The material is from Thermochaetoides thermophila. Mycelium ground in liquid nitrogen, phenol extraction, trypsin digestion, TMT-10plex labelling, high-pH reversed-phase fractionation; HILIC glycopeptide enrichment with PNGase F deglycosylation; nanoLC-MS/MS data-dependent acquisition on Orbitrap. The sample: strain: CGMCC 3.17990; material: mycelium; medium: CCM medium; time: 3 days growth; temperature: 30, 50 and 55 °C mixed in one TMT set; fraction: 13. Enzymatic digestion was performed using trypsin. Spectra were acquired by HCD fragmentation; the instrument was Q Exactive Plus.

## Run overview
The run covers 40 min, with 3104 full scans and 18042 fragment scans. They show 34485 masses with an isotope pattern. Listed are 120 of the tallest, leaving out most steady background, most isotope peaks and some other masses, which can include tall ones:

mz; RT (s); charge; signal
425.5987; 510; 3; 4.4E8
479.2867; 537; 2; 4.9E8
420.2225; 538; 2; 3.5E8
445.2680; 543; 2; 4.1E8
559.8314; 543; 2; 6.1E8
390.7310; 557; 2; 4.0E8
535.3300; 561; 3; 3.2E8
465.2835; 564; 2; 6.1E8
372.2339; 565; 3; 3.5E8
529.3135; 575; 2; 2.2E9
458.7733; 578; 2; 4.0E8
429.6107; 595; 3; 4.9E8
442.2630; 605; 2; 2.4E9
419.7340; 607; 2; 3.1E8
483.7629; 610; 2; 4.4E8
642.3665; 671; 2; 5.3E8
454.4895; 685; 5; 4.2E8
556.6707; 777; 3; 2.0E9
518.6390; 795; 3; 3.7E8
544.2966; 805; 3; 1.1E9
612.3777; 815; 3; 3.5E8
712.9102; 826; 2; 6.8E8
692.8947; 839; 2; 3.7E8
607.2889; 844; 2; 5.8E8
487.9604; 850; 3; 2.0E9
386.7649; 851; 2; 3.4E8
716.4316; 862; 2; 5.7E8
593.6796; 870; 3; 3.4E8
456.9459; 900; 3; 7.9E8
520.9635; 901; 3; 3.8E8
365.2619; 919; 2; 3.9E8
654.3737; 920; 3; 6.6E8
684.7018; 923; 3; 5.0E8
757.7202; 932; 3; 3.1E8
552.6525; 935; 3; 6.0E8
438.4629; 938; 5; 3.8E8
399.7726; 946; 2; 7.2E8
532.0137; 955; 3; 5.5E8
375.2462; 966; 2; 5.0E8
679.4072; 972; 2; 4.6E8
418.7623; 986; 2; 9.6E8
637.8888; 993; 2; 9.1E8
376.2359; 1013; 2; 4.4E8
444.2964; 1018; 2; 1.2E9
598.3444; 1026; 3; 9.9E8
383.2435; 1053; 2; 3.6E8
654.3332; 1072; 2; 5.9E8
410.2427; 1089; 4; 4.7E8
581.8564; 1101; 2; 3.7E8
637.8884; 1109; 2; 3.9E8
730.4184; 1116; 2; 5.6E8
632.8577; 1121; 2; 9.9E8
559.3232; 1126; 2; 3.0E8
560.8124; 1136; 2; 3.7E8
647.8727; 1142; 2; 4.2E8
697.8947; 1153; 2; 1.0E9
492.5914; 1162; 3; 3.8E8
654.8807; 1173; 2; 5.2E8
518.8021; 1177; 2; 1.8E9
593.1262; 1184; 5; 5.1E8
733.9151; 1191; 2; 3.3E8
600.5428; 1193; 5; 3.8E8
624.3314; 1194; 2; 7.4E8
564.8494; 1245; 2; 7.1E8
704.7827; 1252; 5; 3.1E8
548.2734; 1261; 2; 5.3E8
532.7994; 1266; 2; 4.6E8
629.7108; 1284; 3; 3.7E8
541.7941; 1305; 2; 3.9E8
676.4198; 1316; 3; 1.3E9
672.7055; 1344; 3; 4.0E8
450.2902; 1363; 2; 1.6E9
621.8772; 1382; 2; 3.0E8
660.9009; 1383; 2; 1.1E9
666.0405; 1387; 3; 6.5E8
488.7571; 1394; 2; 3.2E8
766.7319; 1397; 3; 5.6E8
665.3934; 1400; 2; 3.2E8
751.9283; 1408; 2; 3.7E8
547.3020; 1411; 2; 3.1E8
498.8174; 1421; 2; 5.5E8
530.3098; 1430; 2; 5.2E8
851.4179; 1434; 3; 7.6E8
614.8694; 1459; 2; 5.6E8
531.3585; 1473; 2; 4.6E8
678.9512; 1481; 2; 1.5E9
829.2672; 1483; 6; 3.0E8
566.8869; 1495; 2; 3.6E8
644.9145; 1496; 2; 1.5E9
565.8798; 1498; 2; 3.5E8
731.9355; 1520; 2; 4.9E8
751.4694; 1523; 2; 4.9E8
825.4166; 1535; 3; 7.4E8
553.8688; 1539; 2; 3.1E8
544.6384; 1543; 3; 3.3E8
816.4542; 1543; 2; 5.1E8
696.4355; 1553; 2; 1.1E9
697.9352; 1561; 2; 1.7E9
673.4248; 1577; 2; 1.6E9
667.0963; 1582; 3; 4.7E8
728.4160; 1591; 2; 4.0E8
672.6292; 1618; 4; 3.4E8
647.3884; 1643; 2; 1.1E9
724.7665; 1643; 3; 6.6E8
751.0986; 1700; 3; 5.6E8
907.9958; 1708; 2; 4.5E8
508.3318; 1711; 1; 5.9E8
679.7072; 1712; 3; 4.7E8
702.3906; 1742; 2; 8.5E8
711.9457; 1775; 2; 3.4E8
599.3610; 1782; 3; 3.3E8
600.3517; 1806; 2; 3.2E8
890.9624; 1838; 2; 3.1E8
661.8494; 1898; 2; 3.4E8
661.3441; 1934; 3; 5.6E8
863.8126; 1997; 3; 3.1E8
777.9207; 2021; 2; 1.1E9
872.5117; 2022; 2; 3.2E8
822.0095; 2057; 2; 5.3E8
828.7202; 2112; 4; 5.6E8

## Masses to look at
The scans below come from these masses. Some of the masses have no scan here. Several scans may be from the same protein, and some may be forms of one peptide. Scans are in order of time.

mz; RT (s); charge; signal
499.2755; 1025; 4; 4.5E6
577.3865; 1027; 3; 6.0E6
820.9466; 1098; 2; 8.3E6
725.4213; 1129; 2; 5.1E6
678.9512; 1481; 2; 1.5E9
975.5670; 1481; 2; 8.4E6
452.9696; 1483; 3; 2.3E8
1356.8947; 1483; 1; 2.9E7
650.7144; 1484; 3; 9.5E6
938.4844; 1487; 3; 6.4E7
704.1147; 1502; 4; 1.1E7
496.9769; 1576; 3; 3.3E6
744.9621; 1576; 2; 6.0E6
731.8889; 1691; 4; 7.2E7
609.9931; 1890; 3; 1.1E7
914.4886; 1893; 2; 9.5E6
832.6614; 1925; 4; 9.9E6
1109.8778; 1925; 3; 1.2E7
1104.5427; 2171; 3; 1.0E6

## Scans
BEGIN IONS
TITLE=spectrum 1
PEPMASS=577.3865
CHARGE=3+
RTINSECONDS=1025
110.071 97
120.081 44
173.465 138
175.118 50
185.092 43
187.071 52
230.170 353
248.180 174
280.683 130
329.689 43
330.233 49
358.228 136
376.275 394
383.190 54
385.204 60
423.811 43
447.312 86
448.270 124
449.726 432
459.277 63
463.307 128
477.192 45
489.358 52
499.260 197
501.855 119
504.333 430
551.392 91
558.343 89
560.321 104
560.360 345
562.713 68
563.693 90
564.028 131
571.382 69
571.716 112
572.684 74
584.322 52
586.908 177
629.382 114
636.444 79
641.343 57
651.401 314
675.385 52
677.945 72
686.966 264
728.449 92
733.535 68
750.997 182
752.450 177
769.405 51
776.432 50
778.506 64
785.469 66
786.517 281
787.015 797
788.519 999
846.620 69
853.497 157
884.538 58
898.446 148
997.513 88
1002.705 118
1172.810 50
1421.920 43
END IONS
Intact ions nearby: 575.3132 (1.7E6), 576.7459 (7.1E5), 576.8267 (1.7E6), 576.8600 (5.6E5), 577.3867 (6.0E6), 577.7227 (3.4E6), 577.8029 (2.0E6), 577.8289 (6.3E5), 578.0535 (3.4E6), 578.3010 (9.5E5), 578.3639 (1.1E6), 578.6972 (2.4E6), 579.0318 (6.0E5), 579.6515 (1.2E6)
Fragment annotation:
| m/z | ion |
|---|---|
| 376.275 | y1 |
| 230.170 | whole tag |
| 686.966 | y9 2+ |
| 586.908 | y7 2+ |
| 358.228 | b1 |
| 501.855 | y5 2+ |
| 1002.705 | y5 |
| 629.382 | b4 |
| 571.716 | prec-NH3 3+ |
| 728.449 | b5 |
| 551.392 | y6 2+ |
| 558.343 | b3 |
| 636.444 | y8 2+ |
| 677.945 | b9 2+ |
| 571.382 | prec-H2O 3+ |
| 846.620 | y3 |
| 733.535 | y2 |
| 785.469 | b6 |
| 459.277 | b2 |
| 884.538 | b7 |
| 1172.810 | y7 |
| 330.233 | a1 |
| 423.811 | y3 2+ |
Candidate: (+229.16)-QTVAVGVIK(+229.16)K(+229.16), probability 99%
Source protein: Elongation factor 1-alpha (CTHT_0012210, G0S136, Chaetomium thermophilum)

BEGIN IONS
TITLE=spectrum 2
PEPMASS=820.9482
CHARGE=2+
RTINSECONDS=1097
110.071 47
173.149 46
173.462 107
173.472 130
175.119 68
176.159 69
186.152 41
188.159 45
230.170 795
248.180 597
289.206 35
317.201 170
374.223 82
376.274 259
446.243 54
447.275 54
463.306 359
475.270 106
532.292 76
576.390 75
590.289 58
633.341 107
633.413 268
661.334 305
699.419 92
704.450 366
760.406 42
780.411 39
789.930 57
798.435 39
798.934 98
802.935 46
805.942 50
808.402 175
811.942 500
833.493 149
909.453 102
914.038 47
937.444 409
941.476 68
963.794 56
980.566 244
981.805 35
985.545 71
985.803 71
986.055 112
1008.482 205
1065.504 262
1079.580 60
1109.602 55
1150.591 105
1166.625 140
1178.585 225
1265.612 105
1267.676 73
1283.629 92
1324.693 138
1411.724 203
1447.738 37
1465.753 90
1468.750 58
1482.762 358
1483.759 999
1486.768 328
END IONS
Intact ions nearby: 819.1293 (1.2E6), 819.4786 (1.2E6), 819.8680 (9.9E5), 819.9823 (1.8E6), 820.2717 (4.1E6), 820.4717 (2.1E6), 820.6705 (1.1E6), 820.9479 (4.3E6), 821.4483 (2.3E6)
Fragment annotation:
| m/z | ion |
|---|---|
| 230.170 | whole tag |
| 811.942 | prec-H2O 2+ |
| 937.444 | b7 |
| 704.450 | y5 |
| 463.306 | y2 |
| 661.334 | b5 |
| 633.413 | y4 |
| 1065.504 | b9 |
| 376.274 | y1 |
| 980.566 | y7 |
| 1178.585 | b10 |
| 1008.482 | b8 |
| 808.402 | b6 |
| 317.201 | b1 |
| 833.493 | y6 |
| 1166.625 | y9 |
| 1324.693 | y11 |
| 633.341 | a5 |
| 475.270 | b3 |
| 1150.591 | a10 |
| 1265.612 | b11 |
| 909.453 | a7 |
| 374.223 | b2 |
| 532.292 | b4 |
| 576.390 | y3 |
| 1267.676 | y10 |
| 1109.602 | y8 |
| 447.275 | a3 |
| 780.411 | a6 |
| 289.206 | a1 |
Candidate: (+229.16)-SGTGEFEAGISK(+229.16), probability 99%
Source protein: Elongation factor 1-alpha (CTHT_0012210, G0S136, Chaetomium thermophilum)

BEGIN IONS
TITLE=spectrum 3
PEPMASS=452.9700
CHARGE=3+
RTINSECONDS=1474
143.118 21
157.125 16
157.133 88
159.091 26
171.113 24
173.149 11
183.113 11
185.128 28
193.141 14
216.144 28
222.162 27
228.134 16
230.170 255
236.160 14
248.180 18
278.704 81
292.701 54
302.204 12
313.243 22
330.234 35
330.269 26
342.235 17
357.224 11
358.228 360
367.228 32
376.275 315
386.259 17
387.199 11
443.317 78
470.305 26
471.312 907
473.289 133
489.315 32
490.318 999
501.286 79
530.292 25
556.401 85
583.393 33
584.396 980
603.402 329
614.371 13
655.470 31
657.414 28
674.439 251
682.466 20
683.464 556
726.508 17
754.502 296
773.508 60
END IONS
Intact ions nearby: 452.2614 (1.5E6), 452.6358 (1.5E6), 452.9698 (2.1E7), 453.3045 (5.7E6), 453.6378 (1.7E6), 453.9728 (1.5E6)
Fragment annotation:
| m/z | ion |
|---|---|
| 490.318 | y2 |
| 584.396 | b3 |
| 471.312 | b2 |
| 683.464 | b4 |
| 358.228 | b1 |
| 603.402 | y3 |
| 376.275 | y1 |
| 754.502 | b5 |
| 230.170 | whole tag |
| 674.439 | y4 |
| 473.289 | y2-NH3 |
| 157.133 | int(AL-CO) |
| 556.401 | a3 |
| 443.317 | a2 |
| 773.508 | y5 |
| 330.234 | a1 |
| 655.470 | a4 |
| 657.414 | y4-NH3 |
| 185.128 | int(AL) |
| 171.113 | int(VA) |
| 143.118 | int(VA-CO) |
| 726.508 | a5 |
| 228.134 | int(LN) |
| 302.204 | y3 2+ |
Candidate: (+229.16)-QLIVALNK(+229.16), probability 99%
Source protein: Elongation factor 1-alpha (CTHT_0012210, G0S136, Chaetomium thermophilum)

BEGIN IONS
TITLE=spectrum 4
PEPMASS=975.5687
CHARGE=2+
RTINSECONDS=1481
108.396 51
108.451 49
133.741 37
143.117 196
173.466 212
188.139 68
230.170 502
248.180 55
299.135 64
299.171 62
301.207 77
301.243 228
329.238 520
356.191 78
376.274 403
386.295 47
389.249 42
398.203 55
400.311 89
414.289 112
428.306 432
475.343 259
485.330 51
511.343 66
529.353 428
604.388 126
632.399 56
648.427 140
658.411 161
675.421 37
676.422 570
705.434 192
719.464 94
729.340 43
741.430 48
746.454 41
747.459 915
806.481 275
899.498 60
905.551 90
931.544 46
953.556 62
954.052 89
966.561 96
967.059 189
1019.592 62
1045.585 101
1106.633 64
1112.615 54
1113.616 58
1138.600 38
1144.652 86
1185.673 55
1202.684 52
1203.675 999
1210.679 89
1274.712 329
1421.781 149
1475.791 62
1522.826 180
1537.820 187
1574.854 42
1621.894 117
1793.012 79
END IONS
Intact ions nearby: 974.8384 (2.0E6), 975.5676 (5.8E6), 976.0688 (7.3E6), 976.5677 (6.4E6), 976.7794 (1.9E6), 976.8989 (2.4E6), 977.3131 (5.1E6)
Fragment annotation:
| m/z | ion |
|---|---|
| 1203.675 | y9 |
| 747.459 | b5 |
| 676.422 | b4 |
| 329.238 | b1 |
| 230.170 | whole tag |
| 428.306 | b2 |
| 529.353 | b3 |
| 376.274 | y1 |
| 1274.712 | y10 |
| 806.481 | y5 |
| 475.343 | y2 |
| 301.243 | a1 |
| 705.434 | y4 |
| 967.059 | prec-NH3 2+ |
| 1522.826 | y12 |
| 658.411 | b4-H2O |
| 1421.781 | y11 |
| 648.427 | a4 |
| 604.388 | y3 |
| 1621.894 | y13 |
| 1045.585 | b8 |
| 966.561 | prec-H2O 2+ |
| 719.464 | a5 |
| 905.551 | y6 |
| 400.311 | a2 |
| 1144.652 | b9 |
| 511.343 | b3-H2O |
| 1106.633 | y8 |
| 299.135 | int(PSN) |
| 1019.592 | y7 |
| 1475.791 | b12 |
| 1185.673 | y9-H2O |
| 398.203 | int(PSNV) |
| 931.544 | b7 |
| 1574.854 | b13 |
Candidate: (+229.16)-VVTFAPSNVTTEVK(+229.16), probability 99%
Source protein: Elongation factor 1-alpha (CTHT_0012210, G0S136, Chaetomium thermophilum)

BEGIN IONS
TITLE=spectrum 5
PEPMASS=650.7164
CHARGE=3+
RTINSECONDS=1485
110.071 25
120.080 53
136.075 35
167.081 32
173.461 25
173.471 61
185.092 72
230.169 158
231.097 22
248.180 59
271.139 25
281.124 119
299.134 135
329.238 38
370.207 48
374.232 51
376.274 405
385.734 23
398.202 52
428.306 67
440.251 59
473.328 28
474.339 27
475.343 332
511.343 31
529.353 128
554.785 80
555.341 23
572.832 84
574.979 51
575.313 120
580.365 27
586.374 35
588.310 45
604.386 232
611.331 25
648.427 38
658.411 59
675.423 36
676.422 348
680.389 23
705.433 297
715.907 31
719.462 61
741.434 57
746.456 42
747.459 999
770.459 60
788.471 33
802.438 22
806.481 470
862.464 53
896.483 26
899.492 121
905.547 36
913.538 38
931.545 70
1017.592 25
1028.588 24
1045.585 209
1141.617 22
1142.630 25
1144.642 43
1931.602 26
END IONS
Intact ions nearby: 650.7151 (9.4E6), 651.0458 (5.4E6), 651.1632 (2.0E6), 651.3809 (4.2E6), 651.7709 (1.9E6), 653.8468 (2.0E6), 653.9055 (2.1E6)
Same neutral mass as scan 4, in a different charge state and at about the same time. The peaks in common include that scan's b7, b8, y1, y2, y3, y4, y5 and y6.
Fragment annotation:
| m/z | ion |
|---|---|
| 747.459 | b5 |
| 806.481 | y5 |
| 376.274 | y1 |
| 676.422 | b4 |
| 475.343 | y2 |
| 705.433 | y4 |
| 604.386 | y3 |
| 1045.585 | b8 |
| 230.169 | whole tag |
| 299.134 | int(PSN) |
| 529.353 | b3 |
| 281.124 | int(PSN-H2O) |
| 185.092 | int(PS) |
| 931.545 | b7 |
| 428.306 | b2 |
| 719.462 | a5 |
| 658.411 | b4-H2O |
| 120.080 | Imm-F |
| 398.202 | int(PSNV) |
| 913.538 | b7-H2O |
| 329.238 | b1 |
| 648.427 | a4 |
| 905.547 | y6 |
| 586.374 | y3-H2O |
| 788.471 | y5-H2O |
| 167.081 | int(PS-H2O) |
| 511.343 | b3-H2O |
| 1017.592 | a8 |
| 231.097 | int(TE) |
Candidate: (+229.16)-VVTFAPSNVTTEVK(+229.16), probability 99%
Source protein: Elongation factor 1-alpha (CTHT_0012210, G0S136, Chaetomium thermophilum)

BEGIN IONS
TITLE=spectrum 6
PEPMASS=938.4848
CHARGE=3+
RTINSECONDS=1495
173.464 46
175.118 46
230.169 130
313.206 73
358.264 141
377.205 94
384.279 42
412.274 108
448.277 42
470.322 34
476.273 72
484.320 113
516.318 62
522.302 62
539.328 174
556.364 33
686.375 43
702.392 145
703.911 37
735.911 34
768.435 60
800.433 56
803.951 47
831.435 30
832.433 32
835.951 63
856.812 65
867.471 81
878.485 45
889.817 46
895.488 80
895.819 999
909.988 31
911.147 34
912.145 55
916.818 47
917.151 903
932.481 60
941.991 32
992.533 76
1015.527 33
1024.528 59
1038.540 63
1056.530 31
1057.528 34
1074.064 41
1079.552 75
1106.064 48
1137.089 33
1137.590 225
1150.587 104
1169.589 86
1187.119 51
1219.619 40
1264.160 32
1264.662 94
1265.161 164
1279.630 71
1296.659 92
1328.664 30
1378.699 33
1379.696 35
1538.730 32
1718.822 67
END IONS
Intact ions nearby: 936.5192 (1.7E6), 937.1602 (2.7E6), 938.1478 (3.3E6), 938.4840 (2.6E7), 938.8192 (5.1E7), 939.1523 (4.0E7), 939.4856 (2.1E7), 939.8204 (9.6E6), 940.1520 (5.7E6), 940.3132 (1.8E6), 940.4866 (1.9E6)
Fragment annotation:
| m/z | ion |
|---|---|
| 917.151 | prec-CH4SO 3+ |
| 1137.590 | y18-CH4SO 2+ |
| 539.328 | y5 |
| 702.392 | y6 |
| 230.169 | whole tag |
| 412.274 | b2-CH4SO |
| 1150.587 | y10 |
| 377.205 | b1 |
| 1169.589 | y18 2+ |
| 1079.552 | y9 |
| 476.273 | b2 |
| 1279.630 | y11 |
| 1718.822 | y15-CH4SO |
| 516.318 | b5 2+ |
| 522.302 | y5-NH3 |
| 932.481 | y8 |
| 175.118 | y1 |
| 448.277 | a2 |
| 1379.696 | y12 isotope |
| 1378.699 | y12 |
| 556.364 | int(PTK(+229.16)) |
| 832.433 | b10 2+ |
| 1538.730 | y13 |
| 1056.530 | b14 2+ |
| 831.435 | y7 |
Candidate: (+229.16)-M(+15.99)VPTK(+229.16)PM(+15.99)C(+57.02)VEAFTEYPPLGR, probability 99%
Source protein: Elongation factor 1-alpha (CTHT_0012210, G0S136, Chaetomium thermophilum)

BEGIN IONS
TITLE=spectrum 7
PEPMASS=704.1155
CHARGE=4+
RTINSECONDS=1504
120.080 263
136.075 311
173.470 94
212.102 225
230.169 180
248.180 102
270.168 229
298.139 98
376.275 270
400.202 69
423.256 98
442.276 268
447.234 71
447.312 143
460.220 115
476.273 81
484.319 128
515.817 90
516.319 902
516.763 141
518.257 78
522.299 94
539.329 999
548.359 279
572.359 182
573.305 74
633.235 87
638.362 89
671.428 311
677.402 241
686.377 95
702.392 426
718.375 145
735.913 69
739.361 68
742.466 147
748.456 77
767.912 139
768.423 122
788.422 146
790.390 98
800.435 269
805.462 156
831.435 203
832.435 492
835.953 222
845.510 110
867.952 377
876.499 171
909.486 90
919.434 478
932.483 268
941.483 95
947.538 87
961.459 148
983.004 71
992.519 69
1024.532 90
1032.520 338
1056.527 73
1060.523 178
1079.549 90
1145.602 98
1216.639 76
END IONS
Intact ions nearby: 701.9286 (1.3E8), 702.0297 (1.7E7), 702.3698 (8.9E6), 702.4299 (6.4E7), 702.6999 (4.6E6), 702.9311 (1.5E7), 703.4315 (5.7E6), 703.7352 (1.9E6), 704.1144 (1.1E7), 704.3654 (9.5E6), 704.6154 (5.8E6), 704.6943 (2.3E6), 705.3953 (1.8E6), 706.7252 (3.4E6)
Same neutral mass as scan 6, at another charge and at about the same time. The peaks in common include scan 6's b5 2+, b10 2+, b14 2+, y5, y6, y7, y8 and y9.
Fragment annotation:
| m/z | ion |
|---|---|
| 539.329 | y5 |
| 516.319 | b5 2+ |
| 832.435 | b10 2+ |
| 702.392 | y6 |
| 867.952 | b11 2+ |
| 136.075 | Imm-Y |
| 442.276 | y4 |
| 932.483 | y8 |
| 120.080 | Imm-F |
| 270.168 | y5 2+ |
| 831.435 | y7 |
| 230.169 | whole tag |
| 718.375 | b8 2+ |
| 767.912 | b9 2+ |
| 941.483 | b12 2+ |
| 522.299 | y5-NH3 |
| 1079.549 | y9 |
| 638.362 | b7 2+ |
| 633.235 | int(PM(+15.99)C(+57.02)VE) |
| 476.273 | b2 |
| 1056.527 | b14 2+ |
| 983.004 | b13-H2O 2+ |
Candidate: (+229.16)-M(+15.99)VPTK(+229.16)PM(+15.99)C(+57.02)VEAFTEYPPLGR, probability 99%
Source protein: Elongation factor 1-alpha (CTHT_0012210, G0S136, Chaetomium thermophilum)

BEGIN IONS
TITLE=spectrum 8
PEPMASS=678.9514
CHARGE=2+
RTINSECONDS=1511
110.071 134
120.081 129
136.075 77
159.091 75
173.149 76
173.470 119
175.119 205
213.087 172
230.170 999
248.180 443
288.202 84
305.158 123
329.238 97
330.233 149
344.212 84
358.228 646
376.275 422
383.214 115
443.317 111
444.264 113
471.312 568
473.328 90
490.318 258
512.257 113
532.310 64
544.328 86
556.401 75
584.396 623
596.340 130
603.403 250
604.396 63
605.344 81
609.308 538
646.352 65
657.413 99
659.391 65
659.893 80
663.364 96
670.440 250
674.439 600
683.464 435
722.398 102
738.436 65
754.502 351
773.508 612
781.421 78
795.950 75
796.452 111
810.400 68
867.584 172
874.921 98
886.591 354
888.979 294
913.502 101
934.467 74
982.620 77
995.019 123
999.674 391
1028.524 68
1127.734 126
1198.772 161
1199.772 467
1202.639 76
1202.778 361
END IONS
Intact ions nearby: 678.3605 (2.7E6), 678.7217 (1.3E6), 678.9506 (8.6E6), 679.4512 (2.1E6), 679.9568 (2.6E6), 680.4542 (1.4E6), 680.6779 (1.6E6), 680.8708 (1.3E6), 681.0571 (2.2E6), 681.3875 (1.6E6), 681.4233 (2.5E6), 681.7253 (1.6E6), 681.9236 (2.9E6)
Same neutral mass as scan 3, in a different charge state. Shared peaks include scan 3's b3, b4, b5, y1, y2, y3, y4 and y5.
Fragment annotation:
| m/z | ion |
|---|---|
| 230.170 | whole tag |
| 358.228 | b1 |
| 584.396 | b3 |
| 773.508 | y5 |
| 674.439 | y4 |
| 471.312 | b2 |
| 683.464 | b4 |
| 376.275 | y1 |
| 999.674 | y7 |
| 886.591 | y6 |
| 754.502 | b5 |
| 490.318 | y2 |
| 603.403 | y3 |
| 670.440 | prec-NH3 2+ |
| 867.584 | b6 |
| 330.233 | a1 |
| 443.317 | a2 |
| 657.413 | y4-NH3 |
| 556.401 | a3 |
Candidate: (+229.16)-QLIVALNK(+229.16), probability 99%
Source protein: Elongation factor 1-alpha (CTHT_0012210, G0S136, Chaetomium thermophilum)

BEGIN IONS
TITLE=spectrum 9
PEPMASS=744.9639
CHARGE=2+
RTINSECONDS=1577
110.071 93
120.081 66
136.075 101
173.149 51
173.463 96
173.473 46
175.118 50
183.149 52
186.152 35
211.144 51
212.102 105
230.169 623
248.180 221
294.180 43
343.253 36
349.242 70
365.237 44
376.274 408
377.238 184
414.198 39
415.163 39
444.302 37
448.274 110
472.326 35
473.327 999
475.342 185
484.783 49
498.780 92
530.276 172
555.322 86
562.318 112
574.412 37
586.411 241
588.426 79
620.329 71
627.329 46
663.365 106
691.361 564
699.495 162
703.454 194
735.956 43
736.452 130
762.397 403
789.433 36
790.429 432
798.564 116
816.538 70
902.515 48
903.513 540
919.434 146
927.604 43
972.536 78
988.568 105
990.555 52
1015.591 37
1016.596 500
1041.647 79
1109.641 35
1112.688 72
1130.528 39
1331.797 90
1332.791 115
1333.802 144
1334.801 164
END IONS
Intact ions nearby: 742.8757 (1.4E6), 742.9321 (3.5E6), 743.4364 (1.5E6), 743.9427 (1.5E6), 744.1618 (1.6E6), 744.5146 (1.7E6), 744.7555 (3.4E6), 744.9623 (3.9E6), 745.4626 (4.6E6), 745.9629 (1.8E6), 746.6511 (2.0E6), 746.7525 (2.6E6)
Fragment annotation:
| m/z | ion |
|---|---|
| 473.327 | y2 |
| 230.169 | whole tag |
| 691.361 | b4 |
| 903.513 | b6 |
| 1016.596 | b7 |
| 790.429 | b5 |
| 376.274 | y1 |
| 586.411 | y3 |
| 377.238 | b1 |
| 699.495 | y4 |
| 736.452 | prec-NH3 2+ |
| 798.564 | y5 |
| 562.318 | b3 |
| 448.274 | b2 |
| 663.365 | a4 |
| 1041.647 | y7 |
| 1112.688 | y8 |
| 349.242 | a1 |
| 120.081 | Imm-F |
| 183.149 | int(LP-CO) |
| 211.144 | int(LP) |
| 735.956 | prec-H2O 2+ |
| 927.604 | y6 |
| 414.198 | int(ANEV) |
Candidate: (+229.16)-FANEVILPK(+229.16), probability 99%
Source protein: Short/branched chain specific acyl-CoA dehydrogenase, mitochondrial (CTHT_0037110, G0S7P9, Chaetomium thermophilum)

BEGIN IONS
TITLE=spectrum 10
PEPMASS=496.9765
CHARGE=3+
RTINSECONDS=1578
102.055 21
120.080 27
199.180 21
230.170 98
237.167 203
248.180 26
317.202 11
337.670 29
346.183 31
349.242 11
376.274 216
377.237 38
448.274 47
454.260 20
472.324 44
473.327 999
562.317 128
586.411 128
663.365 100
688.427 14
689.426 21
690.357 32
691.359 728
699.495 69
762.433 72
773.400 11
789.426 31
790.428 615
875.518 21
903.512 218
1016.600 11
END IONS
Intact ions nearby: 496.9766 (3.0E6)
The same neutral mass as scan 9, at another charge and at about the same time. Recurring here: that scan's b4, b5, b6, b7, y1, y2, y3 and y4.
Fragment annotation:
| m/z | ion |
|---|---|
| 473.327 | y2 |
| 691.359 | b4 |
| 790.428 | b5 |
| 903.512 | b6 |
| 376.274 | y1 |
| 237.167 | y2 2+ |
| 562.317 | b3 |
| 586.411 | y3 |
| 663.365 | a4 |
| 230.170 | whole tag |
| 762.433 | a5 |
| 699.495 | y4 |
| 448.274 | b2 |
| 377.237 | b1 |
| 120.080 | Imm-F |
| 102.055 | Imm-E |
| 875.518 | a6 |
| 1016.600 | b7 |
| 773.400 | b5-NH3 |
| 349.242 | a1 |
Candidate: (+229.16)-FANEVILPK(+229.16), probability 99%
Source protein: Short/branched chain specific acyl-CoA dehydrogenase, mitochondrial (CTHT_0037110, G0S7P9, Chaetomium thermophilum)

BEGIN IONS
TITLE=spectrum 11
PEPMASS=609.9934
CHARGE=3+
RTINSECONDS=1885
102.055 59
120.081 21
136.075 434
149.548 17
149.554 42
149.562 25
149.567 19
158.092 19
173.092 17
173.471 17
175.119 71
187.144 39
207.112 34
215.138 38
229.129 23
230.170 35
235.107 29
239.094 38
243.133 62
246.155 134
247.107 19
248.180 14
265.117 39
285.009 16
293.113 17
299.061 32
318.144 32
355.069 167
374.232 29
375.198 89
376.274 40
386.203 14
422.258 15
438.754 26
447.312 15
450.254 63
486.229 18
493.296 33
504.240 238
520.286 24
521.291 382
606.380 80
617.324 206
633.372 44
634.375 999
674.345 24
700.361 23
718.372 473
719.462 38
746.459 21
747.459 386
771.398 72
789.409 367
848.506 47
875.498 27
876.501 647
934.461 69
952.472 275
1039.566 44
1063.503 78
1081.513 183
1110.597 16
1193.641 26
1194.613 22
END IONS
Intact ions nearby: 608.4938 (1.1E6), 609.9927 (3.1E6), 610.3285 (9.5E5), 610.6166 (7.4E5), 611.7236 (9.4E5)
Fragment annotation:
| m/z | ion |
|---|---|
| 634.375 | b4 |
| 876.501 | b6 |
| 718.372 | y6 |
| 136.075 | Imm-Y |
| 747.459 | b5 |
| 521.291 | b3 |
| 789.409 | y7 |
| 952.472 | y8 |
| 504.240 | y4 |
| 617.324 | y5 |
| 1081.513 | y9 |
| 246.155 | y2 |
| 375.198 | y3 |
| 606.380 | a4 |
| 1063.503 | y9-H2O |
| 771.398 | y13 2+ |
| 175.119 | y1 |
| 934.461 | y8-H2O |
| 450.254 | b2 |
| 243.133 | int(IE) |
| 102.055 | Imm-E |
| 848.506 | a6 |
| 1039.566 | b7 |
| 187.144 | int(TL-CO) |
| 265.117 | int(EY-CO) |
| 215.138 | int(TL) |
| 719.462 | a5 |
| 230.170 | whole tag |
| 207.112 | int(YA-CO) |
| 493.296 | a3 |
| 235.107 | int(YA) |
| 1193.641 | b9-H2O |
| 229.129 | y2-NH3 |
| 700.361 | y6-H2O |
| 158.092 | y1-NH3 |
| 486.229 | y4-H2O |
| 173.092 | int(AT) |
| 293.113 | int(EY) |
| 1110.597 | b8 |
| 422.258 | a2 |
| 386.203 | y7-H2O 2+ |
Candidate: (+229.16)-GYALIEYATLEEAR, probability 99%
Source protein: Putative RNA binding protein (CTHT_0073330, G0SHT8, Chaetomium thermophilum)

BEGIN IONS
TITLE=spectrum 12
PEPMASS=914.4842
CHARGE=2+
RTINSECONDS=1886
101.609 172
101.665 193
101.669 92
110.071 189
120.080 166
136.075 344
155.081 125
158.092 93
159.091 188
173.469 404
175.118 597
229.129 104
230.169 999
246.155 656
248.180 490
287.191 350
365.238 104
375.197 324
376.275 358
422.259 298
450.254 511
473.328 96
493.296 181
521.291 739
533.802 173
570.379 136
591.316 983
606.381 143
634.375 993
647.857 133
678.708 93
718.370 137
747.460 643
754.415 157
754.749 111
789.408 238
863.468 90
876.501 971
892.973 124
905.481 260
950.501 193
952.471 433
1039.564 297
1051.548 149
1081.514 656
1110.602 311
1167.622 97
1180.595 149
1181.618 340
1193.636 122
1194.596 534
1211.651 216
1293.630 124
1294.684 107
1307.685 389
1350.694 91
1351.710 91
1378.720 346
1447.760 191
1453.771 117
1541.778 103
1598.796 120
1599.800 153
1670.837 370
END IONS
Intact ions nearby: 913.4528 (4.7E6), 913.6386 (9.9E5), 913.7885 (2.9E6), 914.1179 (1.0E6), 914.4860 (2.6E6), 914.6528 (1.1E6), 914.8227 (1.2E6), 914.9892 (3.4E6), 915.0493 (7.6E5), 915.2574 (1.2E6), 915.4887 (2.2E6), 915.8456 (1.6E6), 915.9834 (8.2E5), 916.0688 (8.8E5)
The same neutral mass as scan 11, at another charge and at about the same time. The peaks in common include that scan's b8, y1, y2, y3, y6, y7, y8 and y9.
Fragment annotation:
| m/z | ion |
|---|---|
| 230.169 | whole tag |
| 634.375 | b4 |
| 876.501 | b6 |
| 521.291 | b3 |
| 246.155 | y2 |
| 1081.514 | y9 |
| 747.460 | b5 |
| 175.118 | y1 |
| 1194.596 | y10 |
| 450.254 | b2 |
| 952.471 | y8 |
| 1307.685 | y11 |
| 287.191 | b1 |
| 1378.720 | y12 |
| 136.075 | Imm-Y |
| 375.197 | y3 |
| 1110.602 | b8 |
| 422.259 | a2 |
| 1039.564 | b7 |
| 905.481 | prec-H2O 2+ |
| 789.408 | y7 |
| 1211.651 | b9 |
| 493.296 | a3 |
| 606.381 | a4 |
| 718.370 | y6 |
| 1193.636 | b9-H2O |
| 1453.771 | b11 |
| 229.129 | y2-NH3 |
| 1541.778 | y13 |
| 158.092 | y1-NH3 |
Candidate: (+229.16)-GYALIEYATLEEAR, probability 99%
Source protein: Putative RNA binding protein (CTHT_0073330, G0SHT8, Chaetomium thermophilum)

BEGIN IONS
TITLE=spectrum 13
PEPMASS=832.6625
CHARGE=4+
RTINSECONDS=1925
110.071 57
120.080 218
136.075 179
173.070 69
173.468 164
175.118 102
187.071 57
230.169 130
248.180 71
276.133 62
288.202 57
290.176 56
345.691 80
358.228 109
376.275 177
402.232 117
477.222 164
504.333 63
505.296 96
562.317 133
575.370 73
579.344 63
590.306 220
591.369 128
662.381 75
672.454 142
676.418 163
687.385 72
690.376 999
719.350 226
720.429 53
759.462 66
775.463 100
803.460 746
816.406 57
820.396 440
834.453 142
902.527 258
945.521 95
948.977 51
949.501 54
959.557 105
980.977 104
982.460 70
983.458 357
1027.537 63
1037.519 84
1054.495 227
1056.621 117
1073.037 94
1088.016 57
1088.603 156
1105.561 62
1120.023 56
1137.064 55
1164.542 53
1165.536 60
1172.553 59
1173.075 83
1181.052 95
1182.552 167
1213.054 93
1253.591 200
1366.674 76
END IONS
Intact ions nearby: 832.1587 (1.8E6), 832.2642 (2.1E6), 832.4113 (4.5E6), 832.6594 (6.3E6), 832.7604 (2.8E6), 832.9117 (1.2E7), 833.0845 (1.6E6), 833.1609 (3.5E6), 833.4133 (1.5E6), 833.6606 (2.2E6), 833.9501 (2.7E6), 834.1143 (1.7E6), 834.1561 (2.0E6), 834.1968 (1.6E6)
Fragment annotation:
| m/z | ion |
|---|---|
| 690.376 | b4 |
| 803.460 | b5 |
| 820.396 | y7 |
| 983.458 | y8 |
| 902.527 | b6 |
| 1054.495 | y9 |
| 719.350 | y6 |
| 590.306 | y5 |
| 120.080 | Imm-F |
| 1253.591 | y11 |
| 136.075 | Imm-Y |
| 1182.552 | y10 |
| 477.222 | y4 |
| 562.317 | b3 |
| 230.169 | whole tag |
| 358.228 | b1 |
| 959.557 | b7 |
| 980.977 | b15 2+ |
| 175.118 | y1 |
| 775.463 | a5 |
| 505.296 | b2 |
| 1181.052 | y21-CH4SO 2+ |
| 1073.037 | b17 2+ |
| 1213.054 | y21 2+ |
| 1037.519 | b16 2+ |
| 1366.674 | y12 |
| 662.381 | a4 |
| 982.460 | y17 2+ |
| 276.133 | int(FQ) |
| 1165.536 | y10-NH3 |
| 1088.016 | y19-CH4SO 2+ |
| 187.071 | int(GE) |
| 110.071 | Imm-H |
| 816.406 | y14 2+ |
| 1120.023 | y19 2+ |
| 1137.064 | b18 2+ |
| 1164.542 | y10-H2O |
Candidate: (+229.16)-QFGQLVGEFQGM(+15.99)QHQIAQAYTEIC(+57.02)AAR picked at isotope +1, probability 99%
Source protein: Short/branched chain specific acyl-CoA dehydrogenase, mitochondrial (CTHT_0037110, G0S7P9, Chaetomium thermophilum)

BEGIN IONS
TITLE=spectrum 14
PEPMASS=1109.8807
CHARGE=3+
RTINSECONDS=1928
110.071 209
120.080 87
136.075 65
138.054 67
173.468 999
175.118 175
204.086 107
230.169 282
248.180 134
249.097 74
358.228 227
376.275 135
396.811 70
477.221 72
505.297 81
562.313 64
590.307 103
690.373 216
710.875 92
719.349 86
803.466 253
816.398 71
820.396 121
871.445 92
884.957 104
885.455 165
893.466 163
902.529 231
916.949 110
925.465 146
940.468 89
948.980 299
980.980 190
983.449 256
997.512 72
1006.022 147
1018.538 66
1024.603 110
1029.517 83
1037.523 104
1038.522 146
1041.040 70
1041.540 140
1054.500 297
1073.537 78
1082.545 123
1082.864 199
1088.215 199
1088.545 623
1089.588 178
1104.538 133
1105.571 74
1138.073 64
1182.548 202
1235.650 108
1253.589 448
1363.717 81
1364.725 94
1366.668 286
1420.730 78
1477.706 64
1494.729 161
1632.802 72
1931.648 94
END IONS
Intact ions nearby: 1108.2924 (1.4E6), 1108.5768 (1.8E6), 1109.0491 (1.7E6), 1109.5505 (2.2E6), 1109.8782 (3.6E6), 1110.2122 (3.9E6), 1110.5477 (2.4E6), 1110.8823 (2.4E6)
Fragment annotation:
| m/z | ion |
|---|---|
| 1088.545 | prec-CH4SO 3+ isotope |
| 1253.589 | y11 |
| 1054.500 | y9 |
| 1366.668 | y12 |
| 230.169 | whole tag |
| 983.449 | y8 |
| 803.466 | b5 |
| 902.529 | b6 |
| 358.228 | b1 |
| 690.373 | b4 |
| 110.071 | Imm-H |
| 1182.548 | y10 |
| 1088.215 | prec-CH4SO 3+ |
| 980.980 | b15 2+ |
| 175.118 | y1 |
| 1494.729 | y13 |
| 820.396 | y7 |
| 916.949 | b14 2+ |
| 1235.650 | b9 |
| 1037.523 | b16 2+ |
| 590.307 | y5 |
| 1364.725 | b10 isotope |
| 120.080 | Imm-F |
| 719.349 | y6 |
| 505.297 | b2 |
| 1363.717 | b10 |
| 1420.730 | b11 |
| 477.221 | y4 |
| 816.398 | y14 2+ |
| 136.075 | Imm-Y |
| 562.313 | b3 |
| 1477.706 | y13-NH3 |
Candidate: (+229.16)-QFGQLVGEFQGM(+15.99)QHQIAQAYTEIC(+57.02)AAR picked at isotope +1, probability 99%
Source protein: Short/branched chain specific acyl-CoA dehydrogenase, mitochondrial (CTHT_0037110, G0S7P9, Chaetomium thermophilum)

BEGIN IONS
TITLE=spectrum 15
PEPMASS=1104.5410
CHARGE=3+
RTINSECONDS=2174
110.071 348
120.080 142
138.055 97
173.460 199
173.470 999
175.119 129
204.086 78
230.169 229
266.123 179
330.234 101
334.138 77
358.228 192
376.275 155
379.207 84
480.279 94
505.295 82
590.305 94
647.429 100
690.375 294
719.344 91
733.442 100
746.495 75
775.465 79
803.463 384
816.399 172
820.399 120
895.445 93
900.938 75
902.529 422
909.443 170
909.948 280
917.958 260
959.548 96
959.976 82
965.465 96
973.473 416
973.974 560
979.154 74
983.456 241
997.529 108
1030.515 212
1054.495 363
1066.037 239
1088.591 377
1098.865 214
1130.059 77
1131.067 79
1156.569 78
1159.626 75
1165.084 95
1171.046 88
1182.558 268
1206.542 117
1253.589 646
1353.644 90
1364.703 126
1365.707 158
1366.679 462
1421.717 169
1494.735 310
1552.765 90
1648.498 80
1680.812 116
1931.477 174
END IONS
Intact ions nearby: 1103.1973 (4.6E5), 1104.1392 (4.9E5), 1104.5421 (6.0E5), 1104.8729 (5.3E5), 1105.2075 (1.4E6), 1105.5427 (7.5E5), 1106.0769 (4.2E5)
Fragment annotation:
| m/z | ion |
|---|---|
| 1253.589 | y11 |
| 973.974 | b15 2+ isotope |
| 1366.679 | y12 |
| 902.529 | b6 |
| 973.473 | b15 2+ |
| 803.463 | b5 |
| 1088.591 | b8 |
| 1054.495 | y9 |
| 110.071 | Imm-H |
| 1494.735 | y13 |
| 690.375 | b4 |
| 909.948 | b14 2+ isotope |
| 1182.558 | y10 |
| 983.456 | y8 |
| 230.169 | whole tag |
| 1098.865 | prec-NH3 3+ |
| 358.228 | b1 |
| 266.123 | int(QH) |
| 816.399 | y14 2+ |
| 909.443 | b14 2+ |
| 1421.717 | b11 |
| 1365.707 | b10 isotope |
| 120.080 | Imm-F |
| 175.119 | y1 |
| 1364.703 | b10 |
| 820.399 | y7 |
| 1680.812 | b13 |
| 330.234 | a1 |
| 959.548 | b7 |
| 1165.084 | b19 2+ |
| 590.305 | y5 |
| 719.344 | y6 |
| 1552.765 | b12 |
| 379.207 | int(HQI) |
| 505.295 | b2 |
| 775.465 | a5 |
| 1156.569 | b19-NH3 2+ |
| 334.138 | int(GEF) |
| 900.938 | b14-NH3 2+ |
Candidate: (+229.16)-QFGQLVGEFQ(+0.98)GMQHQIAQAYTEIC(+57.02)AAR, probability 98%
Source protein: Short/branched chain specific acyl-CoA dehydrogenase, mitochondrial (CTHT_0037110, G0S7P9, Chaetomium thermophilum)

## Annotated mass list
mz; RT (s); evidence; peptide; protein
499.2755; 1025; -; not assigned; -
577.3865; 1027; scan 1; (+229.16)-QTVAVGVIK(+229.16)K(+229.16); Elongation factor 1-alpha (G0S136)
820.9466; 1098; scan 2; (+229.16)-SGTGEFEAGISK(+229.16); Elongation factor 1-alpha (G0S136)
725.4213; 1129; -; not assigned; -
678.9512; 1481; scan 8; (+229.16)-QLIVALNK(+229.16); Elongation factor 1-alpha (G0S136)
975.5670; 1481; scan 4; (+229.16)-VVTFAPSNVTTEVK(+229.16); Elongation factor 1-alpha (G0S136)
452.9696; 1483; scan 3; (+229.16)-QLIVALNK(+229.16); Elongation factor 1-alpha (G0S136)
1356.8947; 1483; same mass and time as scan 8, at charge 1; (+229.16)-QLIVALNK(+229.16); Elongation factor 1-alpha (G0S136)
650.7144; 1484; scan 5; (+229.16)-VVTFAPSNVTTEVK(+229.16); Elongation factor 1-alpha (G0S136)
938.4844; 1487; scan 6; (+229.16)-M(+15.99)VPTK(+229.16)PM(+15.99)C(+57.02)VEAFTEYPPLGR; Elongation factor 1-alpha (G0S136)
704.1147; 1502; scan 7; (+229.16)-M(+15.99)VPTK(+229.16)PM(+15.99)C(+57.02)VEAFTEYPPLGR; Elongation factor 1-alpha (G0S136)
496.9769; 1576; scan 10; (+229.16)-FANEVILPK(+229.16); Short/branched chain specific acyl-CoA dehydrogenase, mitochondrial (G0S7P9)
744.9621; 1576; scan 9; (+229.16)-FANEVILPK(+229.16); Short/branched chain specific acyl-CoA dehydrogenase, mitochondrial (G0S7P9)
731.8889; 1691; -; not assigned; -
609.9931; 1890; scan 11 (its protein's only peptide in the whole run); (+229.16)-GYALIEYATLEEAR; Putative RNA binding protein (G0SHT8) (rests on one peptide)
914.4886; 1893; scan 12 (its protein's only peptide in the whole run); (+229.16)-GYALIEYATLEEAR; Putative RNA binding protein (G0SHT8) (rests on one peptide)
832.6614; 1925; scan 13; (+229.16)-QFGQLVGEFQGM(+15.99)QHQIAQAYTEIC(+57.02)AAR picked at isotope +1; Short/branched chain specific acyl-CoA dehydrogenase, mitochondrial (G0S7P9)
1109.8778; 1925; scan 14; (+229.16)-QFGQLVGEFQGM(+15.99)QHQIAQAYTEIC(+57.02)AAR picked at isotope +1; Short/branched chain specific acyl-CoA dehydrogenase, mitochondrial (G0S7P9)
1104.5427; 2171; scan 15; (+229.16)-QFGQLVGEFQ(+0.98)GMQHQIAQAYTEIC(+57.02)AAR; Short/branched chain specific acyl-CoA dehydrogenase, mitochondrial (G0S7P9)

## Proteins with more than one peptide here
- Scans 1, 2, 3, 4, 5, 6, 7 and 8: 5 peptides of Elongation factor 1-alpha (CTHT_0012210, G0S136, Chaetomium thermophilum). These scans cover residues 119-130, 148-155, 276-289, 403-422 and 430-439 of its 460 residues.
- Scans 9, 10, 13, 14 and 15: 2 peptides of Short/branched chain specific acyl-CoA dehydrogenase, mitochondrial (CTHT_0037110, G0S7P9, Chaetomium thermophilum). These scans cover residues 72-80 and 323-349 of its 436 residues.